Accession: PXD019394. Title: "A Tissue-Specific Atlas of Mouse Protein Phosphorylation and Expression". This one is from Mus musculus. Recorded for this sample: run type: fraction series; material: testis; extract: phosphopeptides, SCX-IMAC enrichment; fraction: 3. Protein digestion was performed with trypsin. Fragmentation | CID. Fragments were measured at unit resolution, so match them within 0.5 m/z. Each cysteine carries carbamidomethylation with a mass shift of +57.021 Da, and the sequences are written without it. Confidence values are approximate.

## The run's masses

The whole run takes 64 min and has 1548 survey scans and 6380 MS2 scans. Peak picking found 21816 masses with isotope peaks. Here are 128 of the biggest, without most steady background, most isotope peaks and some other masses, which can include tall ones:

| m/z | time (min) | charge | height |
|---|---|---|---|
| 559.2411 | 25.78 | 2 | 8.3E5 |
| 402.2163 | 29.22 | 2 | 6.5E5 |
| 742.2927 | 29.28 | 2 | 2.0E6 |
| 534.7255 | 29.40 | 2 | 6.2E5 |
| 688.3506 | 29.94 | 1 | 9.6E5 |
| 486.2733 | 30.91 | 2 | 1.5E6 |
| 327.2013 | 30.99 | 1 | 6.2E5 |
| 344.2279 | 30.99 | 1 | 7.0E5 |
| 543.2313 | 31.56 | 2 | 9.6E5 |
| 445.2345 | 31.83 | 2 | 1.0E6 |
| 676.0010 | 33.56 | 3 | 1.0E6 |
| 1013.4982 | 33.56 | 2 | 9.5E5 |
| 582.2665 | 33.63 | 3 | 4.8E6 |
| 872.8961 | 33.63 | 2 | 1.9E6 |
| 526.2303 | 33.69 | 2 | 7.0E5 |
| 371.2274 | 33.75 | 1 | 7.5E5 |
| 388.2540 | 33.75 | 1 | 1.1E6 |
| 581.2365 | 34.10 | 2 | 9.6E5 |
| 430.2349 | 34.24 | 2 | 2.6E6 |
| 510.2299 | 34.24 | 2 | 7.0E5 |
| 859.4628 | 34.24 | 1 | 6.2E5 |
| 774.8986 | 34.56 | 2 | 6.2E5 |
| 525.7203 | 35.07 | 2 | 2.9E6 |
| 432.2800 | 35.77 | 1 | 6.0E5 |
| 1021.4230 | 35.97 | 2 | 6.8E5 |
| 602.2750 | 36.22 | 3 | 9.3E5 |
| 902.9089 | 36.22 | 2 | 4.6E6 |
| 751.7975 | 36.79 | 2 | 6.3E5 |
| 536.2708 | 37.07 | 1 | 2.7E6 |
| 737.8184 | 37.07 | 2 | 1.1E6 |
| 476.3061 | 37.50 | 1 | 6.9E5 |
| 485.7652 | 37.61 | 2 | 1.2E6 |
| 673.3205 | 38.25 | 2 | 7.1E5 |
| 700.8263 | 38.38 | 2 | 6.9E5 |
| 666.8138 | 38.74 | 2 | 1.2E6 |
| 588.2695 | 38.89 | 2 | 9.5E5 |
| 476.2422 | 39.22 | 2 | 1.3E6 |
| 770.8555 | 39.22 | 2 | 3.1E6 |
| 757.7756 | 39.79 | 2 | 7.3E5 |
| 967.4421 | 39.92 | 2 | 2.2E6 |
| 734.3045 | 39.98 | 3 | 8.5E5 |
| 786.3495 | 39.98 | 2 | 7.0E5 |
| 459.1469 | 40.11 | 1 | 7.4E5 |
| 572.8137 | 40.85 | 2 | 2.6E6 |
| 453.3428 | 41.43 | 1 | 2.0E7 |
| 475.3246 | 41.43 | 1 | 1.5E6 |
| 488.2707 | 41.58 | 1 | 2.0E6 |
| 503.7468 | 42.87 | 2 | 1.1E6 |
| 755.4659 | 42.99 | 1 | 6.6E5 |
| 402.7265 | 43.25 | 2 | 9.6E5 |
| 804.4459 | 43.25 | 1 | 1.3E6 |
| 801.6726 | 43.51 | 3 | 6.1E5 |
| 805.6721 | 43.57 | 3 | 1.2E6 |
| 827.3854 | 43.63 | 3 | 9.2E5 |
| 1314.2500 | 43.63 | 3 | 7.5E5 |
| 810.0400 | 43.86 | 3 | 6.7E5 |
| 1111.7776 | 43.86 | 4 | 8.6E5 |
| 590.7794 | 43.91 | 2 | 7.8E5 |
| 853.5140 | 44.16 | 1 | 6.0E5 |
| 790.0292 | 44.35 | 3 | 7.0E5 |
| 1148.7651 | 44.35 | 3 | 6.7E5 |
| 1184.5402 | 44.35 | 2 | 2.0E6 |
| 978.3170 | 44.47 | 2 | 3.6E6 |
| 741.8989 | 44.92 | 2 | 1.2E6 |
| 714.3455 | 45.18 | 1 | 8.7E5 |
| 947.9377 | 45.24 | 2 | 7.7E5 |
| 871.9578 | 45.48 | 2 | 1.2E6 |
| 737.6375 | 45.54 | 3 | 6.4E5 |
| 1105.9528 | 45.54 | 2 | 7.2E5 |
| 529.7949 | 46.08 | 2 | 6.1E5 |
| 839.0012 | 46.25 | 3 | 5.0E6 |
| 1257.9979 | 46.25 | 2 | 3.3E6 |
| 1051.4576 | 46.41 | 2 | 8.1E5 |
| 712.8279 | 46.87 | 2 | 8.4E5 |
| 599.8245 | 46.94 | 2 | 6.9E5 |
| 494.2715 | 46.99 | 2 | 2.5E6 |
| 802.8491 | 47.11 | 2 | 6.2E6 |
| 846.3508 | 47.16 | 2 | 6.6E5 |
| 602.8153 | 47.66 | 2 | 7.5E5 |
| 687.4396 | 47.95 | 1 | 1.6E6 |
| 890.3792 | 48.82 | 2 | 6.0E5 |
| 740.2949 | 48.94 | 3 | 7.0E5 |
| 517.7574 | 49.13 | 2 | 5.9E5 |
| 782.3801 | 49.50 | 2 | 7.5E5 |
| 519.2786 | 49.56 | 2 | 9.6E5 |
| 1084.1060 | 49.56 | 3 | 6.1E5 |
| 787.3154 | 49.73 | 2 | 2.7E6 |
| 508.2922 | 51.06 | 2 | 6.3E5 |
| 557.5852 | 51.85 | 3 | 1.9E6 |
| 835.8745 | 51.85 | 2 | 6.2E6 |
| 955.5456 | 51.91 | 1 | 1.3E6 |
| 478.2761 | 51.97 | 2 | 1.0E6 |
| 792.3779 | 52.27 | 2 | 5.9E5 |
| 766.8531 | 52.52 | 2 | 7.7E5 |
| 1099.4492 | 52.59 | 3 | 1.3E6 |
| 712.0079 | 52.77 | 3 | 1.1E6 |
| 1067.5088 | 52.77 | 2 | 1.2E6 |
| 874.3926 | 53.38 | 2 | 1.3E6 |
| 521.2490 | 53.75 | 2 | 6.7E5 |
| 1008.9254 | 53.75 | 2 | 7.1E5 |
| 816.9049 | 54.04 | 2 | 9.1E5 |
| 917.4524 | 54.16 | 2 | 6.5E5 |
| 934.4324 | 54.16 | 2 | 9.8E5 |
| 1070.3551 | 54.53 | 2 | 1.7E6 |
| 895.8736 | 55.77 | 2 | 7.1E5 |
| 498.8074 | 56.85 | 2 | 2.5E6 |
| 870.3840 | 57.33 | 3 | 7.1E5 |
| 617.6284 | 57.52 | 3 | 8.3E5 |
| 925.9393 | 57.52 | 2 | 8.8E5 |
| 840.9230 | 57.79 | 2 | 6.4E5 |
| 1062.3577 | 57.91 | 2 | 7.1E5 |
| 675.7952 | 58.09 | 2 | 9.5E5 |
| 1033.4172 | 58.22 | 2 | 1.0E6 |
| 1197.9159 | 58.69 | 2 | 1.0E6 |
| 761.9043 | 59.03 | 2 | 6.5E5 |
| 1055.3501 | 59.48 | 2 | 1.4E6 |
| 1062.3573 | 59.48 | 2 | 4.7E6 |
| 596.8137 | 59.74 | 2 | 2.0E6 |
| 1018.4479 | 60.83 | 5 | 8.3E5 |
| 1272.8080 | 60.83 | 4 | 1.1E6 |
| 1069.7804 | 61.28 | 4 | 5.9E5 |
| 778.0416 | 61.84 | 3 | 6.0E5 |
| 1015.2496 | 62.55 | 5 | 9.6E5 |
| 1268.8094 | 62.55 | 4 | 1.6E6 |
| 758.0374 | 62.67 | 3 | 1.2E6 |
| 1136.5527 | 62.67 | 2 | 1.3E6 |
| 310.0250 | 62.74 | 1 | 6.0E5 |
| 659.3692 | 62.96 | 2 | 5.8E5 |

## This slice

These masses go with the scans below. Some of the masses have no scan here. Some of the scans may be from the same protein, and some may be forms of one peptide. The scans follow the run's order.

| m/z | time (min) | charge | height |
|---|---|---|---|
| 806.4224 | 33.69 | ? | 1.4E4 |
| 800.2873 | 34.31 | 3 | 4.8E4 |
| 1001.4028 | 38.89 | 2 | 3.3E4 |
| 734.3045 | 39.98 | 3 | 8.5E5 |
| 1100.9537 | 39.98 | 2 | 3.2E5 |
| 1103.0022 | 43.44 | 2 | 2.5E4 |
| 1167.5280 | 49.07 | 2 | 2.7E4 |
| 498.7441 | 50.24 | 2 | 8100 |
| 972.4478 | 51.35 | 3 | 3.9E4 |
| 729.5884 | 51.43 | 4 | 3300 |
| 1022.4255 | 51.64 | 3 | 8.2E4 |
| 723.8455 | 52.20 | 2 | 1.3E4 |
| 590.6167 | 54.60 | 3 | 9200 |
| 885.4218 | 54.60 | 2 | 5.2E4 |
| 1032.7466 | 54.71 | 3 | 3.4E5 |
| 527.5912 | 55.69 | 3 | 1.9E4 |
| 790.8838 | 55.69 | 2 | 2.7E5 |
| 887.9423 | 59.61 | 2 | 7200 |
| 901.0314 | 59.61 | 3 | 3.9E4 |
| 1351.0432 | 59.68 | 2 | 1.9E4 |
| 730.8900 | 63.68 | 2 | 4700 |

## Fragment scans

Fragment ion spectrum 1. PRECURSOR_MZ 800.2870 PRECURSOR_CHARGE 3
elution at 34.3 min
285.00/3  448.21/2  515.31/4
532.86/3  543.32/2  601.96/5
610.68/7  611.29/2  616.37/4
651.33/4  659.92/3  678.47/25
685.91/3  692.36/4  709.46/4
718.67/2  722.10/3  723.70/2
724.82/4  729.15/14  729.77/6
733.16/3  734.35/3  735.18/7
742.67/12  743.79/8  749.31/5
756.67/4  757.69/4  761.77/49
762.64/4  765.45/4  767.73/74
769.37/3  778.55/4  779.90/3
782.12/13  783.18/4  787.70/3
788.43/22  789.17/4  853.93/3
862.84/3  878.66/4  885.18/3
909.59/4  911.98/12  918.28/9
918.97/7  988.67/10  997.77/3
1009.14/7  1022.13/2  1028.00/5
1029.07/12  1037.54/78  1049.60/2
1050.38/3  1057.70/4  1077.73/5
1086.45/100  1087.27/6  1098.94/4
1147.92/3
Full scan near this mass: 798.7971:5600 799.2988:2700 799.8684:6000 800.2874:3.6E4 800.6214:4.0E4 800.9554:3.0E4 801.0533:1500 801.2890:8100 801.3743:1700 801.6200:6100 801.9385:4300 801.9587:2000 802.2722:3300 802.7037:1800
Interpreted peaks:
y9 2+: 616.37
y11 2+ +VS: 709.46
y17 2+: 1086.45
b4: 448.21
y17-H3PO4 2+: 1037.54
y14 2+ or b15 2+: 911.98
parent-H3PO4 3+: 767.73
Proposed peptides:
  NIGYES[+79.9663]AS[+79.9663]VSS[+79.9663]TCEPCKNR	0.40
  NIGYES[+79.9663]AS[+79.9663]VS[+79.9663]STCEPCKNR	0.15
  NIGY[+79.9663]ES[+79.9663]ASVSS[+79.9663]TCEPCKNR	0.10
  NIGYES[+79.9663]ASVS[+79.9663]S[+79.9663]TCEPCKNR	0.05
From: Pericentriolar material 1 protein (Pcm1, Q9R0L6), if the peptide is right

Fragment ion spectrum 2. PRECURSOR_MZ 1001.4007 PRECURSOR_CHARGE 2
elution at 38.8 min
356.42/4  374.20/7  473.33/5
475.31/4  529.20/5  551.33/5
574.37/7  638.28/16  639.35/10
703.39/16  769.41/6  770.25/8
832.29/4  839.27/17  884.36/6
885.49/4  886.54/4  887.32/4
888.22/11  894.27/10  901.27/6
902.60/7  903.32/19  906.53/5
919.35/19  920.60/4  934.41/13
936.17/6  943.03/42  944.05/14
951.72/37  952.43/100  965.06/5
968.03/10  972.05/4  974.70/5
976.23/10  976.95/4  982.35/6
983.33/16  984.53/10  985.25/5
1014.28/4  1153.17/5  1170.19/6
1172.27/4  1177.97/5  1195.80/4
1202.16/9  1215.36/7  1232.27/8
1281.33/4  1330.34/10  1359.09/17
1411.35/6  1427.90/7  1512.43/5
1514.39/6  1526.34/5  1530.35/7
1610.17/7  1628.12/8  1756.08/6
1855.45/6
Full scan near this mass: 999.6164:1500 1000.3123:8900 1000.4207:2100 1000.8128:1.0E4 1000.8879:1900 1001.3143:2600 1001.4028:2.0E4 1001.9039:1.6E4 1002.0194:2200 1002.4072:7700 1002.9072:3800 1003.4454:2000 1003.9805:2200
Interpreted peaks:
y3 +QVK: 374.20
y4 +V: 473.33
y6 +ET: 703.39
y7 +E: 832.29
y8 +S: 919.35
y10 +S[+79.9663]E: 1215.36
y14 2+: 888.22
b9: 1170.19
b15: 1855.45
y8-H2O: 901.27
y11-H3PO4: 1232.27
y13-H3PO4: 1514.39
y14-H3PO4 2+: 839.27
b6-NH3: 770.25
b7-H2O: 936.17
b8-H3PO4: 985.25
b10-H2O: 1281.33
b13-H3PO4: 1530.35
b11-H3PO4 or y11: 1330.34
parent-H3PO4 2+: 952.43
Proposed peptides:
  IIYDS[+79.9663]DS[+79.9663]ESEETVQVK	0.60
  IIY[+79.9663]DSDS[+79.9663]ESEETVQVK	0.30
From: Replication factor C subunit 1 (Rfc1, P35601)

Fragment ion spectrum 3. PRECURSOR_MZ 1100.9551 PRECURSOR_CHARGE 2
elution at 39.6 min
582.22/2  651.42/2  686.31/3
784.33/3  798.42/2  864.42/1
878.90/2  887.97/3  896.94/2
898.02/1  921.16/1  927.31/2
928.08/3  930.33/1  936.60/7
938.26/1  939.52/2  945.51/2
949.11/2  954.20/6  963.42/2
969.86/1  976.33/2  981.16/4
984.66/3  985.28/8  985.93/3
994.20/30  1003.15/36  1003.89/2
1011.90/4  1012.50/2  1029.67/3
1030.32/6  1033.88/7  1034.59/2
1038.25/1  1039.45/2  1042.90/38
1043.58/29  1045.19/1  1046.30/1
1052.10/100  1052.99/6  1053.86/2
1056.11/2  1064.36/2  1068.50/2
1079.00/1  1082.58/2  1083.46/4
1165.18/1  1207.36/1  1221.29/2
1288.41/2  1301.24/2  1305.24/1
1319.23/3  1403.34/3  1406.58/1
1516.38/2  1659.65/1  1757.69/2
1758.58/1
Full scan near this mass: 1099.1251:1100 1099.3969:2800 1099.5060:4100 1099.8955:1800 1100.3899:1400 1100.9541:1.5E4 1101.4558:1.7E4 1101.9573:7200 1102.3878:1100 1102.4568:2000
Interpreted peaks:
y7: 784.33
y9 +S[+79.9663]I: 1064.36
y12 +S[+79.9663]AT: 1403.34
y15 +LQL: 1757.69
y17 2+ +PD: 985.28
y7-H3PO4: 686.31
y15-H3PO4: 1659.65
y16-H3PO4 2+: 887.97
b10-H3PO4: 1039.45
b13-H3PO4: 1406.58
parent-H3PO4 2+: 1052.10
y15 isotope: 1758.58
Proposed peptides:
  ACPDLQLS[+79.9663]ATS[+79.9663]ISS[+79.9663]GPTKK	0.25
  ACPDLQLS[+79.9663]ATS[+79.9663]ISSGPT[+79.9663]KK	0.15
  ACPDLQLS[+79.9663]ATSIS[+79.9663]S[+79.9663]GPTKK	0.10
  ACPDLQLSAT[+79.9663]S[+79.9663]ISS[+79.9663]GPTKK	0.10
From: Pericentriolar material 1 protein (Pcm1, Q9R0L6), if the peptide is right

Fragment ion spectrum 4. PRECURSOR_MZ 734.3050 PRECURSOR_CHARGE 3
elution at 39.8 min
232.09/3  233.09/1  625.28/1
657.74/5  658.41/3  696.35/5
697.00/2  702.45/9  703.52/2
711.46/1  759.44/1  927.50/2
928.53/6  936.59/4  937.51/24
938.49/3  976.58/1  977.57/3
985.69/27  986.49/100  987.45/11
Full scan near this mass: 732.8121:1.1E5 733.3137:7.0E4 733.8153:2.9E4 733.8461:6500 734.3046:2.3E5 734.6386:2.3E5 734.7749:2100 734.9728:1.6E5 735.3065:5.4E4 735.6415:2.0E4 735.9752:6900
Interpreted peaks:
y8: 977.57
y12 2+: 702.45
y17 2+: 985.69
b2 +AC: 232.09
y17-H3PO4 2+: 936.59
Proposed peptides:
  ACPDLQLSATS[+79.9663]IS[+79.9663]S[+79.9663]GPTKK	0.10
  ACPDLQLS[+79.9663]ATSIS[+79.9663]S[+79.9663]GPTKK	0.10
  ACPDLQLSAT[+79.9663]SIS[+79.9663]S[+79.9663]GPTKK	0.05
  ACPDLQLS[+79.9663]ATS[+79.9663]ISS[+79.9663]GPTKK	0.05
From: Pericentriolar material 1 protein (Pcm1, Q9R0L6), if the peptide is right

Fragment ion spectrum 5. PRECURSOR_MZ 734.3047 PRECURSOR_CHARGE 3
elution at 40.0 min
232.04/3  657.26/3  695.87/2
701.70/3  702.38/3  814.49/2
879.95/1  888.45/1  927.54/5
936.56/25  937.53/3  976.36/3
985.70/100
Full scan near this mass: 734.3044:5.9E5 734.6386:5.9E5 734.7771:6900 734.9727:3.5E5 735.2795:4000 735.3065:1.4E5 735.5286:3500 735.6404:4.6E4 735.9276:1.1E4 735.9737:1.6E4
Interpreted peaks: none
Proposed peptides: not identified

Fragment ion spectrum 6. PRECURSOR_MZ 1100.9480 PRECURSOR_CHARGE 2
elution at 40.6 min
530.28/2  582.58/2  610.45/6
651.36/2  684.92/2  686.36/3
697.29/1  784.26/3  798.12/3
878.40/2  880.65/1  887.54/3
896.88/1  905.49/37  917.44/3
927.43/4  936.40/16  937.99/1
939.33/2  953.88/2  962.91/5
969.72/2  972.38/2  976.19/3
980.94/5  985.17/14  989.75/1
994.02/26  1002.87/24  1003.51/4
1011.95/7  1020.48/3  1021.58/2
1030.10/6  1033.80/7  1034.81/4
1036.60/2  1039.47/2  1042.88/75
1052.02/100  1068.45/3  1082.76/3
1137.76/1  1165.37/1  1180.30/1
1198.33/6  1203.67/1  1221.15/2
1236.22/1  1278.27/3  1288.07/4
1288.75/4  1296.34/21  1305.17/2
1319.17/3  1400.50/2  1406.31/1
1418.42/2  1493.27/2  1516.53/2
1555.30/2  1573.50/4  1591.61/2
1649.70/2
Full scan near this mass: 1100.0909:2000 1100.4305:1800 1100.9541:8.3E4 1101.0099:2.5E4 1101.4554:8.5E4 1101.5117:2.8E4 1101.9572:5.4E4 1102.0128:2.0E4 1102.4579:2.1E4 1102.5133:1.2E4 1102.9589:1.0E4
Interpreted peaks:
y7: 784.26
y17 2+: 985.17
y7-H3PO4: 686.36
y17-H3PO4 2+: 936.40
b10-H3PO4: 1039.47
b12-NH3: 1400.50
b14-H3PO4: 1573.50
parent-H3PO4 2+: 1052.02
Proposed peptides:
  ACPDLQLS[+79.9663]ATS[+79.9663]ISS[+79.9663]GPTKK	0.40
  ACPDLQLS[+79.9663]ATS[+79.9663]ISSGPT[+79.9663]KK	0.35
  ACPDLQLS[+79.9663]ATS[+79.9663]IS[+79.9663]SGPTKK	0.05
From: Pericentriolar material 1 protein (Pcm1, Q9R0L6), if the peptide is right

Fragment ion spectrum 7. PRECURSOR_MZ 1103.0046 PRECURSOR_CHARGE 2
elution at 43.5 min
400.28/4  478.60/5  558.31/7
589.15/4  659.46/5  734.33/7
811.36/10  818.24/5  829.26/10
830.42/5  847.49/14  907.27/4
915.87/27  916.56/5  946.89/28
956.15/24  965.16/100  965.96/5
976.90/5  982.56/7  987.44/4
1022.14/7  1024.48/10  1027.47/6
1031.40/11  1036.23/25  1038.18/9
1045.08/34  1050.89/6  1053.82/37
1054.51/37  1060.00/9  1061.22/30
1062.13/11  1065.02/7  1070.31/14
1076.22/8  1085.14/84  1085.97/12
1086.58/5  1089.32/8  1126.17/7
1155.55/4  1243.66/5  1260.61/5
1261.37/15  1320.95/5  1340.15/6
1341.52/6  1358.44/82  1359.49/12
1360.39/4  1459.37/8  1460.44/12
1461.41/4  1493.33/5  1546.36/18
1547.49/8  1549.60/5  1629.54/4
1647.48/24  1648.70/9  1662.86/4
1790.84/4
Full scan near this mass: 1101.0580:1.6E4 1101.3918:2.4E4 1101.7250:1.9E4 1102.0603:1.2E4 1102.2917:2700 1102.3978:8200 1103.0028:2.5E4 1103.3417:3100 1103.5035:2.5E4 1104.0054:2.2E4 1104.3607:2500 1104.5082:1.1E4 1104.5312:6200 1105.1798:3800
Interpreted peaks:
y5: 589.15
y7 +ND: 818.24
y8 +E: 946.89
y9 +N: 1061.22
y11 +TV: 1261.37
y12 +P: 1358.44
y13 +T: 1459.37
y14 +S: 1546.36
y15 +T: 1647.48
y18 2+ +PAI: 965.16
b5: 558.31
b6 +T: 659.46
b8 +ST: 847.49
b17: 1790.84
y12-H3PO4: 1260.61
y15-H3PO4: 1549.60
y15-H2O: 1629.54
y17-H2O 2+: 907.27
y18-H3PO4 2+: 915.87
b8-H2O: 829.26
b10-H2O: 1027.47
parent-H3PO4 2+: 1053.82
b8-H2O isotope: 830.42
y9 isotope: 1062.13
y12 isotope: 1359.49
y14 isotope: 1547.49
Proposed peptides:
  YLPAITSTPTVNENDSSTS[+79.9663]K	0.45
  YLPAITSTPTVNENDS[+79.9663]STSK	0.20
  YLPAITSTPTVNENDSST[+79.9663]SK	0.15
  YLPAITSTPTVNENDSS[+79.9663]TSK	0.15
From: Pericentriolar material 1 protein (Pcm1, Q9R0L6)

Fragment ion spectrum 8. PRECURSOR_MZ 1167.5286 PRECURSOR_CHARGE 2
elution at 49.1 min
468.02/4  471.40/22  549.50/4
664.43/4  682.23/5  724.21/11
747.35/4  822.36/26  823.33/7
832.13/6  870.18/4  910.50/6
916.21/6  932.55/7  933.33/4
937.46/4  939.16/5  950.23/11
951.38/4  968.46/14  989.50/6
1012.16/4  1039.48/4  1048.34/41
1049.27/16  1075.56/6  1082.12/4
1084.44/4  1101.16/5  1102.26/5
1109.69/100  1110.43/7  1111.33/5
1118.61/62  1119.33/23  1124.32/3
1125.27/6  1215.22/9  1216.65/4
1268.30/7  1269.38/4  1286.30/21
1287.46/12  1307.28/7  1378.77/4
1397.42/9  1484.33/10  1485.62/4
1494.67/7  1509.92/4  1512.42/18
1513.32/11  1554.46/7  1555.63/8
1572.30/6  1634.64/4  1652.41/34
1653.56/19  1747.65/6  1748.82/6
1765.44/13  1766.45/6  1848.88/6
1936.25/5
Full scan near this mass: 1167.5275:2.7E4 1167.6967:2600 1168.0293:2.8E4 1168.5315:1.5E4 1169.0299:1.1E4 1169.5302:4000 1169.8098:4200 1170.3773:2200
Interpreted peaks:
y5: 471.40
y10: 1048.34
y11 +A: 1119.33
y13 +MF: 1397.42
y14 +S: 1484.33
y15 +A: 1555.63
y16 +P: 1652.41
y19 2+ +SPV: 968.46
b7: 682.23
b10 +PAS: 937.46
b12 +MF: 1215.22
b13 +A: 1286.30
b15 +PE: 1512.42
y8-H3PO4: 724.21
y10-H3PO4: 950.23
y11-H2O: 1101.16
y16-H3PO4: 1554.46
y16-H2O: 1634.64
b5-H2O: 468.02
b9-H2O: 832.13
b13-H2O: 1268.30
b15-H2O: 1494.67
b18-H3PO4: 1765.44
y8 or a9: 822.36
parent-H3PO4 2+: 1118.61
y10 isotope: 1049.27
b13-H2O isotope: 1269.38
b13 isotope: 1287.46
b15 isotope: 1513.32
b18-H3PO4 isotope: 1766.45
Proposed peptides:
  SPVDSPVPASMFAPEPSS[+79.9663]PGAAR	0.80
  SPVDSPVPASMFAPEPS[+79.9663]SPGAAR	0.20
From: GTP-binding protein 1 (Gtpbp1, O08582)

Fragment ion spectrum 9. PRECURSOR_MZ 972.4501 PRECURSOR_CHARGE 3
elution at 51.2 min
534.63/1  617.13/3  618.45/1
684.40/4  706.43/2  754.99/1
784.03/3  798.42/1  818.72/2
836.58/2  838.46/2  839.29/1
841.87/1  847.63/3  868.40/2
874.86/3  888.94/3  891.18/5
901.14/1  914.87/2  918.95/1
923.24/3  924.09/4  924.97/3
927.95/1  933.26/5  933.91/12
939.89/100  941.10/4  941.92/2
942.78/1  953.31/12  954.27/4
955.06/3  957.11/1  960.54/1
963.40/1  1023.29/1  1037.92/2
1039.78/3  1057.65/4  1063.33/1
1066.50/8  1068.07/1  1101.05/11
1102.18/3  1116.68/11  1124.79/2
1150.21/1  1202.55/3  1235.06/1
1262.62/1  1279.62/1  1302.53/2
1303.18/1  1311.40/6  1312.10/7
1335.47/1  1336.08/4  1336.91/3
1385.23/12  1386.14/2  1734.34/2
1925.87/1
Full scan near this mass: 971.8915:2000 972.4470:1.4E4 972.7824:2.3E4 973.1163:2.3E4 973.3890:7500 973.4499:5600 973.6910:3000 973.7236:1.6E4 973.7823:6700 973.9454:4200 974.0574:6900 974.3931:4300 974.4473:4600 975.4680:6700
Interpreted peaks:
y5: 617.13
y6 +S[+79.9663]: 784.03
y13 2+: 818.72
y14 2+ +G: 847.63
y20 2+: 1116.68
b6: 684.40
b9 +PGD: 953.31
b20 2+: 1066.50
b24 2+: 1311.40
b25 2+ +F: 1385.23
y7-NH3: 923.24
b21-H3PO4 2+: 1101.05
b24-H2O 2+: 1302.53
b25-H3PO4 2+: 1336.08
parent-H3PO4 3+: 939.89
b9 isotope: 954.27
Proposed peptides:
  LPLCSLPGDPGDGPQTELQRS[+79.9663]PPEFQ	0.95
From: Ataxin-7-like protein 3B (Atxn7l3b, Q3UD01)

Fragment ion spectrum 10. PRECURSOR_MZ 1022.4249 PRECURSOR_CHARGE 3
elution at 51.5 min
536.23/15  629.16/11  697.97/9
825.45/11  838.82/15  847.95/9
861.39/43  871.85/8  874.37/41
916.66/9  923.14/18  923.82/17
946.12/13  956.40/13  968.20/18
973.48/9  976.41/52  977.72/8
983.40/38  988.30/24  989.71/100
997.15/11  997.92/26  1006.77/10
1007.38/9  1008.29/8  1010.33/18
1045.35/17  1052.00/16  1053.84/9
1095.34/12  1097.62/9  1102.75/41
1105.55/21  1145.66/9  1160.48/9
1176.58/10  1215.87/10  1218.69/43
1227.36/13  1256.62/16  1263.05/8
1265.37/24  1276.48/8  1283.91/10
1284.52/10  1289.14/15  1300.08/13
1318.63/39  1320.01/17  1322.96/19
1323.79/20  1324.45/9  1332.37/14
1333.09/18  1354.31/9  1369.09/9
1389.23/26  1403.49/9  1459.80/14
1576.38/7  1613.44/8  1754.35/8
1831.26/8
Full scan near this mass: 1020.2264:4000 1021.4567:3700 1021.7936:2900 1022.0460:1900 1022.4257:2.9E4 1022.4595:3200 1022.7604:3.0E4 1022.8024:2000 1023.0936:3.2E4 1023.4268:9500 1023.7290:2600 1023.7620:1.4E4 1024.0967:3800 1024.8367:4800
Interpreted peaks:
y4: 536.23
y7 +PEV: 861.39
y8 +D: 976.41
y9 +E: 1105.55
y11 2+ +CE: 697.97
y13 2+ +S[+79.9663]D: 838.82
y14 2+ +A: 874.37
y15 2+ +V: 923.82
y20 2+: 1218.69
y21 2+ +D: 1276.48
y23 2+ +AN: 1369.09
b6: 629.16
b12: 1318.63
b18 2+: 1045.35
b19 2+ +D: 1102.75
b21 2+ +PE: 1215.87
b22 2+ +V: 1265.37
b24 2+ +EF: 1403.49
y14-H3PO4 2+: 825.45
y16-H3PO4 2+: 956.40
y22-H3PO4 2+: 1284.52
y22-H2O 2+: 1324.45
y23-H3PO4 2+: 1320.01
b22-H2O 2+: 1256.62
b19-H3PO4 2+ or y17-H2O 2+: 1053.84
parent-H3PO4 3+: 989.71
Proposed peptides:
  NLTANDPSQDYVAS[+79.9663]DCEEDPEVEFLK	0.99
From: Corepressor interacting with RBPJ 1 (Cir1, Q9DA19)

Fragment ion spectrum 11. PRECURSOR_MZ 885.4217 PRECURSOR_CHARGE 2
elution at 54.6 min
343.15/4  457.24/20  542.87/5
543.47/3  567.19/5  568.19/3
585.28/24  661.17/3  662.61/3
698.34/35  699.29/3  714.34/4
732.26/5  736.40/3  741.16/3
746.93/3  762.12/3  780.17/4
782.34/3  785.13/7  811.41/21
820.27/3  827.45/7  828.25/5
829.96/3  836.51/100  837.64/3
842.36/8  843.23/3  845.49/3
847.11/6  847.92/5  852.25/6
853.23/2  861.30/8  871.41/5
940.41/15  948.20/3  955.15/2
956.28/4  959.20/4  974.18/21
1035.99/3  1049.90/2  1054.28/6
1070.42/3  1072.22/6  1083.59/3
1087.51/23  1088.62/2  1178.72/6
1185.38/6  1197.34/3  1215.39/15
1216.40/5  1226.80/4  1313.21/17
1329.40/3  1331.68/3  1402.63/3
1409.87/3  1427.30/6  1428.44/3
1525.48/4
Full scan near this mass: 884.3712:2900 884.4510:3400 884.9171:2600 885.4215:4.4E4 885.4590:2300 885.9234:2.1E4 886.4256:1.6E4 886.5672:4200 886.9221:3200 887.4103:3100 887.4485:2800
Interpreted peaks:
y3 +PVK: 343.15
y4 +N: 457.24
y5 +Q: 585.28
y6 +L: 698.34
y7 +I: 811.41
y8 +E: 940.41
y9 +F: 1087.51
y11 +DE: 1331.68
y12 +A: 1402.63
y14 2+ +LS[+79.9663]: 842.36
b8: 959.20
b9 +I: 1072.22
b10 +L: 1185.38
y5-H2O: 567.19
y9-NH3: 1070.42
y13-H3PO4 2+: 736.40
b7-H3PO4: 732.26
b8-H3PO4: 861.30
b9-H2O: 1054.28
b11-H3PO4: 1215.39
b12-H3PO4: 1329.40
parent-H3PO4 2+: 836.51
y6 isotope: 699.29
y9 isotope: 1088.62
b11-H3PO4 isotope: 1216.40
Proposed peptides:
  SLS[+79.9663]ADEFEILQNPVK	0.95
From: Retroelement silencing factor 1 (Resf1, Q5DTW7)

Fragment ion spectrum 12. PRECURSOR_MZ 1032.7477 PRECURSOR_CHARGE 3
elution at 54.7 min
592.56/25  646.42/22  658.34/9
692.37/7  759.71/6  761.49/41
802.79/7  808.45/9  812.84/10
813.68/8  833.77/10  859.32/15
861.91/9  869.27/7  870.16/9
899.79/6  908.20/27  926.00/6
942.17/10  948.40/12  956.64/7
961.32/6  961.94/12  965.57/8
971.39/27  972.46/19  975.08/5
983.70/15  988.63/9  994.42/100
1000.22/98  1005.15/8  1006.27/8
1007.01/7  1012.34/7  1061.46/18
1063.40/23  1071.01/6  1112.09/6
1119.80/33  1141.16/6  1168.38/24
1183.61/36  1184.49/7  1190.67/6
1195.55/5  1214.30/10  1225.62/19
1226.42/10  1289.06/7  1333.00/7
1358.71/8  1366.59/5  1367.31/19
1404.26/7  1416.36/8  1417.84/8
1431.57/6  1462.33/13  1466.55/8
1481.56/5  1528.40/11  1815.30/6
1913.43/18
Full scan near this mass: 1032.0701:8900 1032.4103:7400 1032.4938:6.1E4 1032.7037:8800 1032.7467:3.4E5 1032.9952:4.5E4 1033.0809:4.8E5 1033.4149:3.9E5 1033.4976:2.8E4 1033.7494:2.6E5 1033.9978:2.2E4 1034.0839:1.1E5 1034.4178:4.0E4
Interpreted peaks:
y6: 646.42
y7 +D: 761.49
y9 +PI: 971.39
y11 +PD: 1183.61
y11 2+: 592.56
y13 +S[+79.9663]M: 1481.56
y16 2+ +S[+79.9663]FS: 942.17
y22 2+: 1333.00
b9: 1214.30
b11 +S[+79.9663]F: 1528.40
b12 2+ +S: 808.45
b14 +S[+79.9663]M: 1913.43
b17 2+ +PDP: 1112.09
b18 2+ +I: 1168.38
y13-H3PO4 2+: 692.37
b12-H3PO4 2+: 759.71
b14-H3PO4 2+: 908.20
b14-H2O 2+: 948.40
b15-H3PO4 2+: 956.64
b18-H3PO4 2+: 1119.80
b20-H3PO4 2+: 1225.62
b22-H2O 2+: 1366.59
b24-H2O 2+: 1466.55
y17 2+ or b15 2+: 1006.27
parent-H3PO4 3+: 1000.22
y11 isotope: 1184.49
Proposed peptides:
  RQFDEES[+79.9663]LES[+79.9663]FSS[+79.9663]MPDPIDPTTVTK	0.40
  RQFDEESLES[+79.9663]FS[+79.9663]S[+79.9663]MPDPIDPTTVTK	0.25
  RQFDEES[+79.9663]LESFS[+79.9663]S[+79.9663]MPDPIDPTTVTK	0.15
  RQFDEES[+79.9663]LES[+79.9663]FS[+79.9663]SMPDPIDPTTVTK	0.05
From: Pericentriolar material 1 protein (Pcm1, Q9R0L6)

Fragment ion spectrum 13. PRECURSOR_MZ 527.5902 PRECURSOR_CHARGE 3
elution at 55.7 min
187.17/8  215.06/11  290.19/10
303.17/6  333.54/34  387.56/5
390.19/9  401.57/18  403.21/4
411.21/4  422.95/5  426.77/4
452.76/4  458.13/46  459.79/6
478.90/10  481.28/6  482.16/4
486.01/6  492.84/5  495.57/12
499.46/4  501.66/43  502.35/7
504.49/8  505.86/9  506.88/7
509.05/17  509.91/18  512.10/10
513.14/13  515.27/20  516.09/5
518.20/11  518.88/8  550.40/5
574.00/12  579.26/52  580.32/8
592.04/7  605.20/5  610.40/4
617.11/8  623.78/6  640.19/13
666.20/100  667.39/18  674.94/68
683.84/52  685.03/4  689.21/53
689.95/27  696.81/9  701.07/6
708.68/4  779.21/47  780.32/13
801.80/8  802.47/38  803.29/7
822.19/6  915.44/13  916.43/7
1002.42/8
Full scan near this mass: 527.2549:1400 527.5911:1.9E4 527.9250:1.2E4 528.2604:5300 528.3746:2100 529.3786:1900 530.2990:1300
Interpreted peaks:
y3 +S[+79.9663]PK: 411.21
y5 +PA: 579.26
y5 2+: 290.19
y6 +S: 666.20
y6 2+: 333.54
y7 +L: 779.21
y7 2+: 390.19
y12 2+: 683.84
b2 +TL: 215.06
b5 +DFD: 592.04
b6 +P: 689.21
b7 +L: 802.47
b7 2+: 401.57
b8 +L: 915.44
b8 2+: 458.13
b9 +S: 1002.42
b9 2+: 501.66
b10 2+ +P: 550.40
y5-H3PO4: 481.28
a2: 187.17
y5 isotope: 580.32
y6 isotope: 667.39
y7 isotope: 780.32
b7 isotope: 803.29
b8 isotope: 916.43
Proposed peptides:
  TLDFDPLLSPAS[+79.9663]PK	0.99
From: Akirin-2 (Akirin2, B1AXD8)

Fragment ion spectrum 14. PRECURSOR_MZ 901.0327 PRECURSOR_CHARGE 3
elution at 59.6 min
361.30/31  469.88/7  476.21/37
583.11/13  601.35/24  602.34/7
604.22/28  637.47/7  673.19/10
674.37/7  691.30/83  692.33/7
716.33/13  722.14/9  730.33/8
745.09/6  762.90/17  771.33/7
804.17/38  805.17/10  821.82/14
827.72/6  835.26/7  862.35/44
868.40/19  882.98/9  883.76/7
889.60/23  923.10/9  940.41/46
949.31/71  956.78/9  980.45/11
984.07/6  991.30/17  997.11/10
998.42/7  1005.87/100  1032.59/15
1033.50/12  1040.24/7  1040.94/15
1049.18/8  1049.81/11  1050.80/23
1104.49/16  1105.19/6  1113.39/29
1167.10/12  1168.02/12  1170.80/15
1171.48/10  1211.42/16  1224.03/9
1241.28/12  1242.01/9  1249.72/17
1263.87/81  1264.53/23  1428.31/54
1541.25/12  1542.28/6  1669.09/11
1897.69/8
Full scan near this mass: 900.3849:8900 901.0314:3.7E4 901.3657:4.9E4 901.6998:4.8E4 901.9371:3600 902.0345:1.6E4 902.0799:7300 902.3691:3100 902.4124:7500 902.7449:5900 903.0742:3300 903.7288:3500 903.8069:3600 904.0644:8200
Interpreted peaks:
y2 +WR: 361.30
y3 +D: 476.21
y4 +Q: 604.22
y5 +S: 691.30
y6 +L: 804.17
y8 +DL: 1032.59
y10 2+ +LQ: 637.47
y12 2+ +GE: 730.33
y17 2+: 1050.80
b6: 716.33
b8 +S[+79.9663]D: 998.42
b12: 1428.31
b13 2+ +L: 771.33
b14 2+ +Q: 835.26
b16 +DL: 1897.69
b16 2+: 949.31
b17 2+ +L: 1005.87
b18 2+ +S: 1049.81
b20 2+ +QD: 1170.80
b21 2+ +W: 1263.87
y5-H2O: 673.19
b5-H2O: 583.11
b16-H2O 2+: 940.41
b17-H3PO4 2+: 956.78
b17-H2O 2+: 997.11
b18-H2O 2+: 1040.24
b19-H2O 2+: 1104.49
b5 or b11-H3PO4 2+: 601.35
b13-H3PO4 2+ or y12-NH3 2+: 722.14
b9 or b19 2+: 1113.39
parent-H3PO4 3+: 868.40
y5 isotope: 692.33
y6 isotope: 805.17
y8 isotope: 1033.50
Proposed peptides:
  EEENVDS[+79.9663]DDEGELQDLLSQDWR	0.99
From: Zinc finger protein 830 (Znf830, Q8R1N0)

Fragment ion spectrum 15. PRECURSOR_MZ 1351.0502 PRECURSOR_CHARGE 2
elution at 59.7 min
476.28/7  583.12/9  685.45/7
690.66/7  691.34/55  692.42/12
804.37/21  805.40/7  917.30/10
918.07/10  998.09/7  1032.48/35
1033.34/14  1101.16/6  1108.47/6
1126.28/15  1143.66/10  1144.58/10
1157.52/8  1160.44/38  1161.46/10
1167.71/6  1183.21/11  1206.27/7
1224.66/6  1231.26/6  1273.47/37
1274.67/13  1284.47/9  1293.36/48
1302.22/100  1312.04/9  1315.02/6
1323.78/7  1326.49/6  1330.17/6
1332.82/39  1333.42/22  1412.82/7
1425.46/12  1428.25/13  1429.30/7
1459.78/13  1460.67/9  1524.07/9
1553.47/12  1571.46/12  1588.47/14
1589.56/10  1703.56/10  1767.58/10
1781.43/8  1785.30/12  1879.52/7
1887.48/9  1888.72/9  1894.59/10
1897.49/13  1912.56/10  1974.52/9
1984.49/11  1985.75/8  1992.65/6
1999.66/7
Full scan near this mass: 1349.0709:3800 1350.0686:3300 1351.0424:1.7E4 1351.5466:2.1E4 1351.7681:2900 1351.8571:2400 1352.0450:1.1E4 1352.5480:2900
Same neutral mass as scan 14, in a different charge state and at about the same time. The peaks in common include that scan's b8, b12, b16, y3, y5, y6 and y8.
Interpreted peaks:
y3 +DWR: 476.28
y5 +SQ: 691.34
y6 +L: 804.37
y7 +L: 917.30
y8 +D: 1032.48
y9 +Q: 1160.44
y10 +L: 1273.47
y12 +GE: 1459.78
y13 +E: 1588.47
y14 +D: 1703.56
y16 +S[+79.9663]D: 1985.75
y19 2+ +NVD: 1157.52
b8: 998.09
b12: 1428.25
b16: 1897.49
y19-H3PO4 2+: 1108.47
b5-H2O: 583.12
b12-H3PO4: 1330.17
b14-H3PO4: 1571.46
b15-NH3: 1767.58
b16-H2O: 1879.52
b17-H3PO4: 1912.56
b17-H2O: 1992.65
b18-H3PO4: 1999.66
parent-H3PO4 2+: 1302.22
y5 isotope: 692.42
y6 isotope: 805.40
y8 isotope: 1033.34
y9 isotope: 1161.46
y10 isotope: 1274.67
b12 isotope: 1429.30
y12 isotope: 1460.67
y13 isotope: 1589.56
Proposed peptides:
  EEENVDS[+79.9663]DDEGELQDLLSQDWR	0.90
From: Zinc finger protein 830 (Znf830, Q8R1N0)

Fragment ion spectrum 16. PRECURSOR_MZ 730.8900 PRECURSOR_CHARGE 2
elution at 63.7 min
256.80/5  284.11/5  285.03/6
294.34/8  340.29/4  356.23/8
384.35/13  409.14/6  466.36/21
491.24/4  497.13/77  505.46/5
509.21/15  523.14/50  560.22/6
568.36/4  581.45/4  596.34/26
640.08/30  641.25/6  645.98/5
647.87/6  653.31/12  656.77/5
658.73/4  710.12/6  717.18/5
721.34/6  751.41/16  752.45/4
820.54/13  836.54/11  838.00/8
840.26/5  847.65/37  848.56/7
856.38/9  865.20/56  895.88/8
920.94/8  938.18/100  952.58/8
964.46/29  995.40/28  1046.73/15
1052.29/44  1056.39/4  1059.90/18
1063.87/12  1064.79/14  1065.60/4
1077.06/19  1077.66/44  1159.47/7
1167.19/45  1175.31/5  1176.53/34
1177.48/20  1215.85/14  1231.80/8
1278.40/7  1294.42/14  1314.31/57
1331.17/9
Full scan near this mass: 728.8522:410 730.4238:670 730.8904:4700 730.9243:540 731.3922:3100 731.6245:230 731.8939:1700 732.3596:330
Interpreted peaks:
y3 +DFK: 409.14
y5 +GG: 523.14
y7 +DL: 751.41
y8 +N: 865.20
y9 +V: 964.46
y10 +I: 1077.66
y11 +V: 1176.53
b3 +[+43.0058]-GAL: 285.03
b5 +VI: 497.13
b6 +V: 596.34
b7 +N: 710.12
b9 +DL: 938.18
b10 +G: 995.40
b11 +G: 1052.29
b12 +D: 1167.19
b13 +F: 1314.31
y11-NH3: 1159.47
a4: 356.23
a6: 568.36
y7 isotope: 752.45
y11 isotope: 1177.48
Proposed peptides:
  [+43.0058]-GALVIVNDLGGDFK	0.90
From: Peroxisomal multifunctional enzyme type 2 (Hsd17b4, P51660)

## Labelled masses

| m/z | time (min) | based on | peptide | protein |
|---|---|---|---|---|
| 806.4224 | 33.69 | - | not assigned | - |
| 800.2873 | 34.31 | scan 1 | NIGYES[+79.9663]AS[+79.9663]VSS[+79.9663]TCEPCKNR (only a guess) | Pcm1, if the peptide is right |
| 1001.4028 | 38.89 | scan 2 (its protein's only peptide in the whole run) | IIYDS[+79.9663]DS[+79.9663]ESEETVQVK (site uncertain) | Rfc1 (rests on one peptide) |
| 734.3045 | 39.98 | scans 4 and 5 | ACPDLQLSATS[+79.9663]IS[+79.9663]S[+79.9663]GPTKK (only a guess) | Pcm1, if the peptide is right |
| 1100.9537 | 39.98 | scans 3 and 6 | ACPDLQLS[+79.9663]ATS[+79.9663]ISS[+79.9663]GPTKK (only a guess) | Pcm1, if the peptide is right |
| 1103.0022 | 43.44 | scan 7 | YLPAITSTPTVNENDSSTS[+79.9663]K (site uncertain) | Pcm1 |
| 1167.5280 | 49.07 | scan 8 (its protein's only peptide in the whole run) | SPVDSPVPASMFAPEPSS[+79.9663]PGAAR (site uncertain) | Gtpbp1 (rests on one peptide) |
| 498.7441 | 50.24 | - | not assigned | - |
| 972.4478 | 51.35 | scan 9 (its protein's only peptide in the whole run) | LPLCSLPGDPGDGPQTELQRS[+79.9663]PPEFQ | Atxn7l3b (rests on one peptide) |
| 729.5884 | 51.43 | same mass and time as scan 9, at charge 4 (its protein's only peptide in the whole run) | LPLCSLPGDPGDGPQTELQRS[+79.9663]PPEFQ | Atxn7l3b (rests on one peptide) |
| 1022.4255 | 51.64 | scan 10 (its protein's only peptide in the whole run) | NLTANDPSQDYVAS[+79.9663]DCEEDPEVEFLK | Cir1 (rests on one peptide) |
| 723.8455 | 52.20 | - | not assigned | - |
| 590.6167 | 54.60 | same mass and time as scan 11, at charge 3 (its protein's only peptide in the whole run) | SLS[+79.9663]ADEFEILQNPVK | Resf1 (rests on one peptide) |
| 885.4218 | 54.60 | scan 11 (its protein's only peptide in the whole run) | SLS[+79.9663]ADEFEILQNPVK | Resf1 (rests on one peptide) |
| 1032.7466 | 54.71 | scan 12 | RQFDEES[+79.9663]LES[+79.9663]FSS[+79.9663]MPDPIDPTTVTK (site uncertain) | Pcm1 |
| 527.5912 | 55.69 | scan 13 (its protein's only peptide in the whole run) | TLDFDPLLSPAS[+79.9663]PK | Akirin2 (rests on one peptide) |
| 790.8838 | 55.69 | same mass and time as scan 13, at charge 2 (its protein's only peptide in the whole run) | TLDFDPLLSPAS[+79.9663]PK | Akirin2 (rests on one peptide) |
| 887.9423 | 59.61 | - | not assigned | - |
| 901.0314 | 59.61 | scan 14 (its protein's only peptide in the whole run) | EEENVDS[+79.9663]DDEGELQDLLSQDWR | Znf830 (rests on one peptide) |
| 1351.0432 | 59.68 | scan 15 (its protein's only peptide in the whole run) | EEENVDS[+79.9663]DDEGELQDLLSQDWR | Znf830 (rests on one peptide) |
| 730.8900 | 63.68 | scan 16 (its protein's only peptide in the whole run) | [+43.0058]-GALVIVNDLGGDFK | Hsd17b4 (rests on one peptide) |

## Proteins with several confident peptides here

- Scans 7 and 12: 2 peptides of Pericentriolar material 1 protein (Pcm1, Q9R0L6). These scans cover residues 786-805 and 1248-1272 of its 2025 residues. Scans 1, 3, 4 and 6 may belong here too.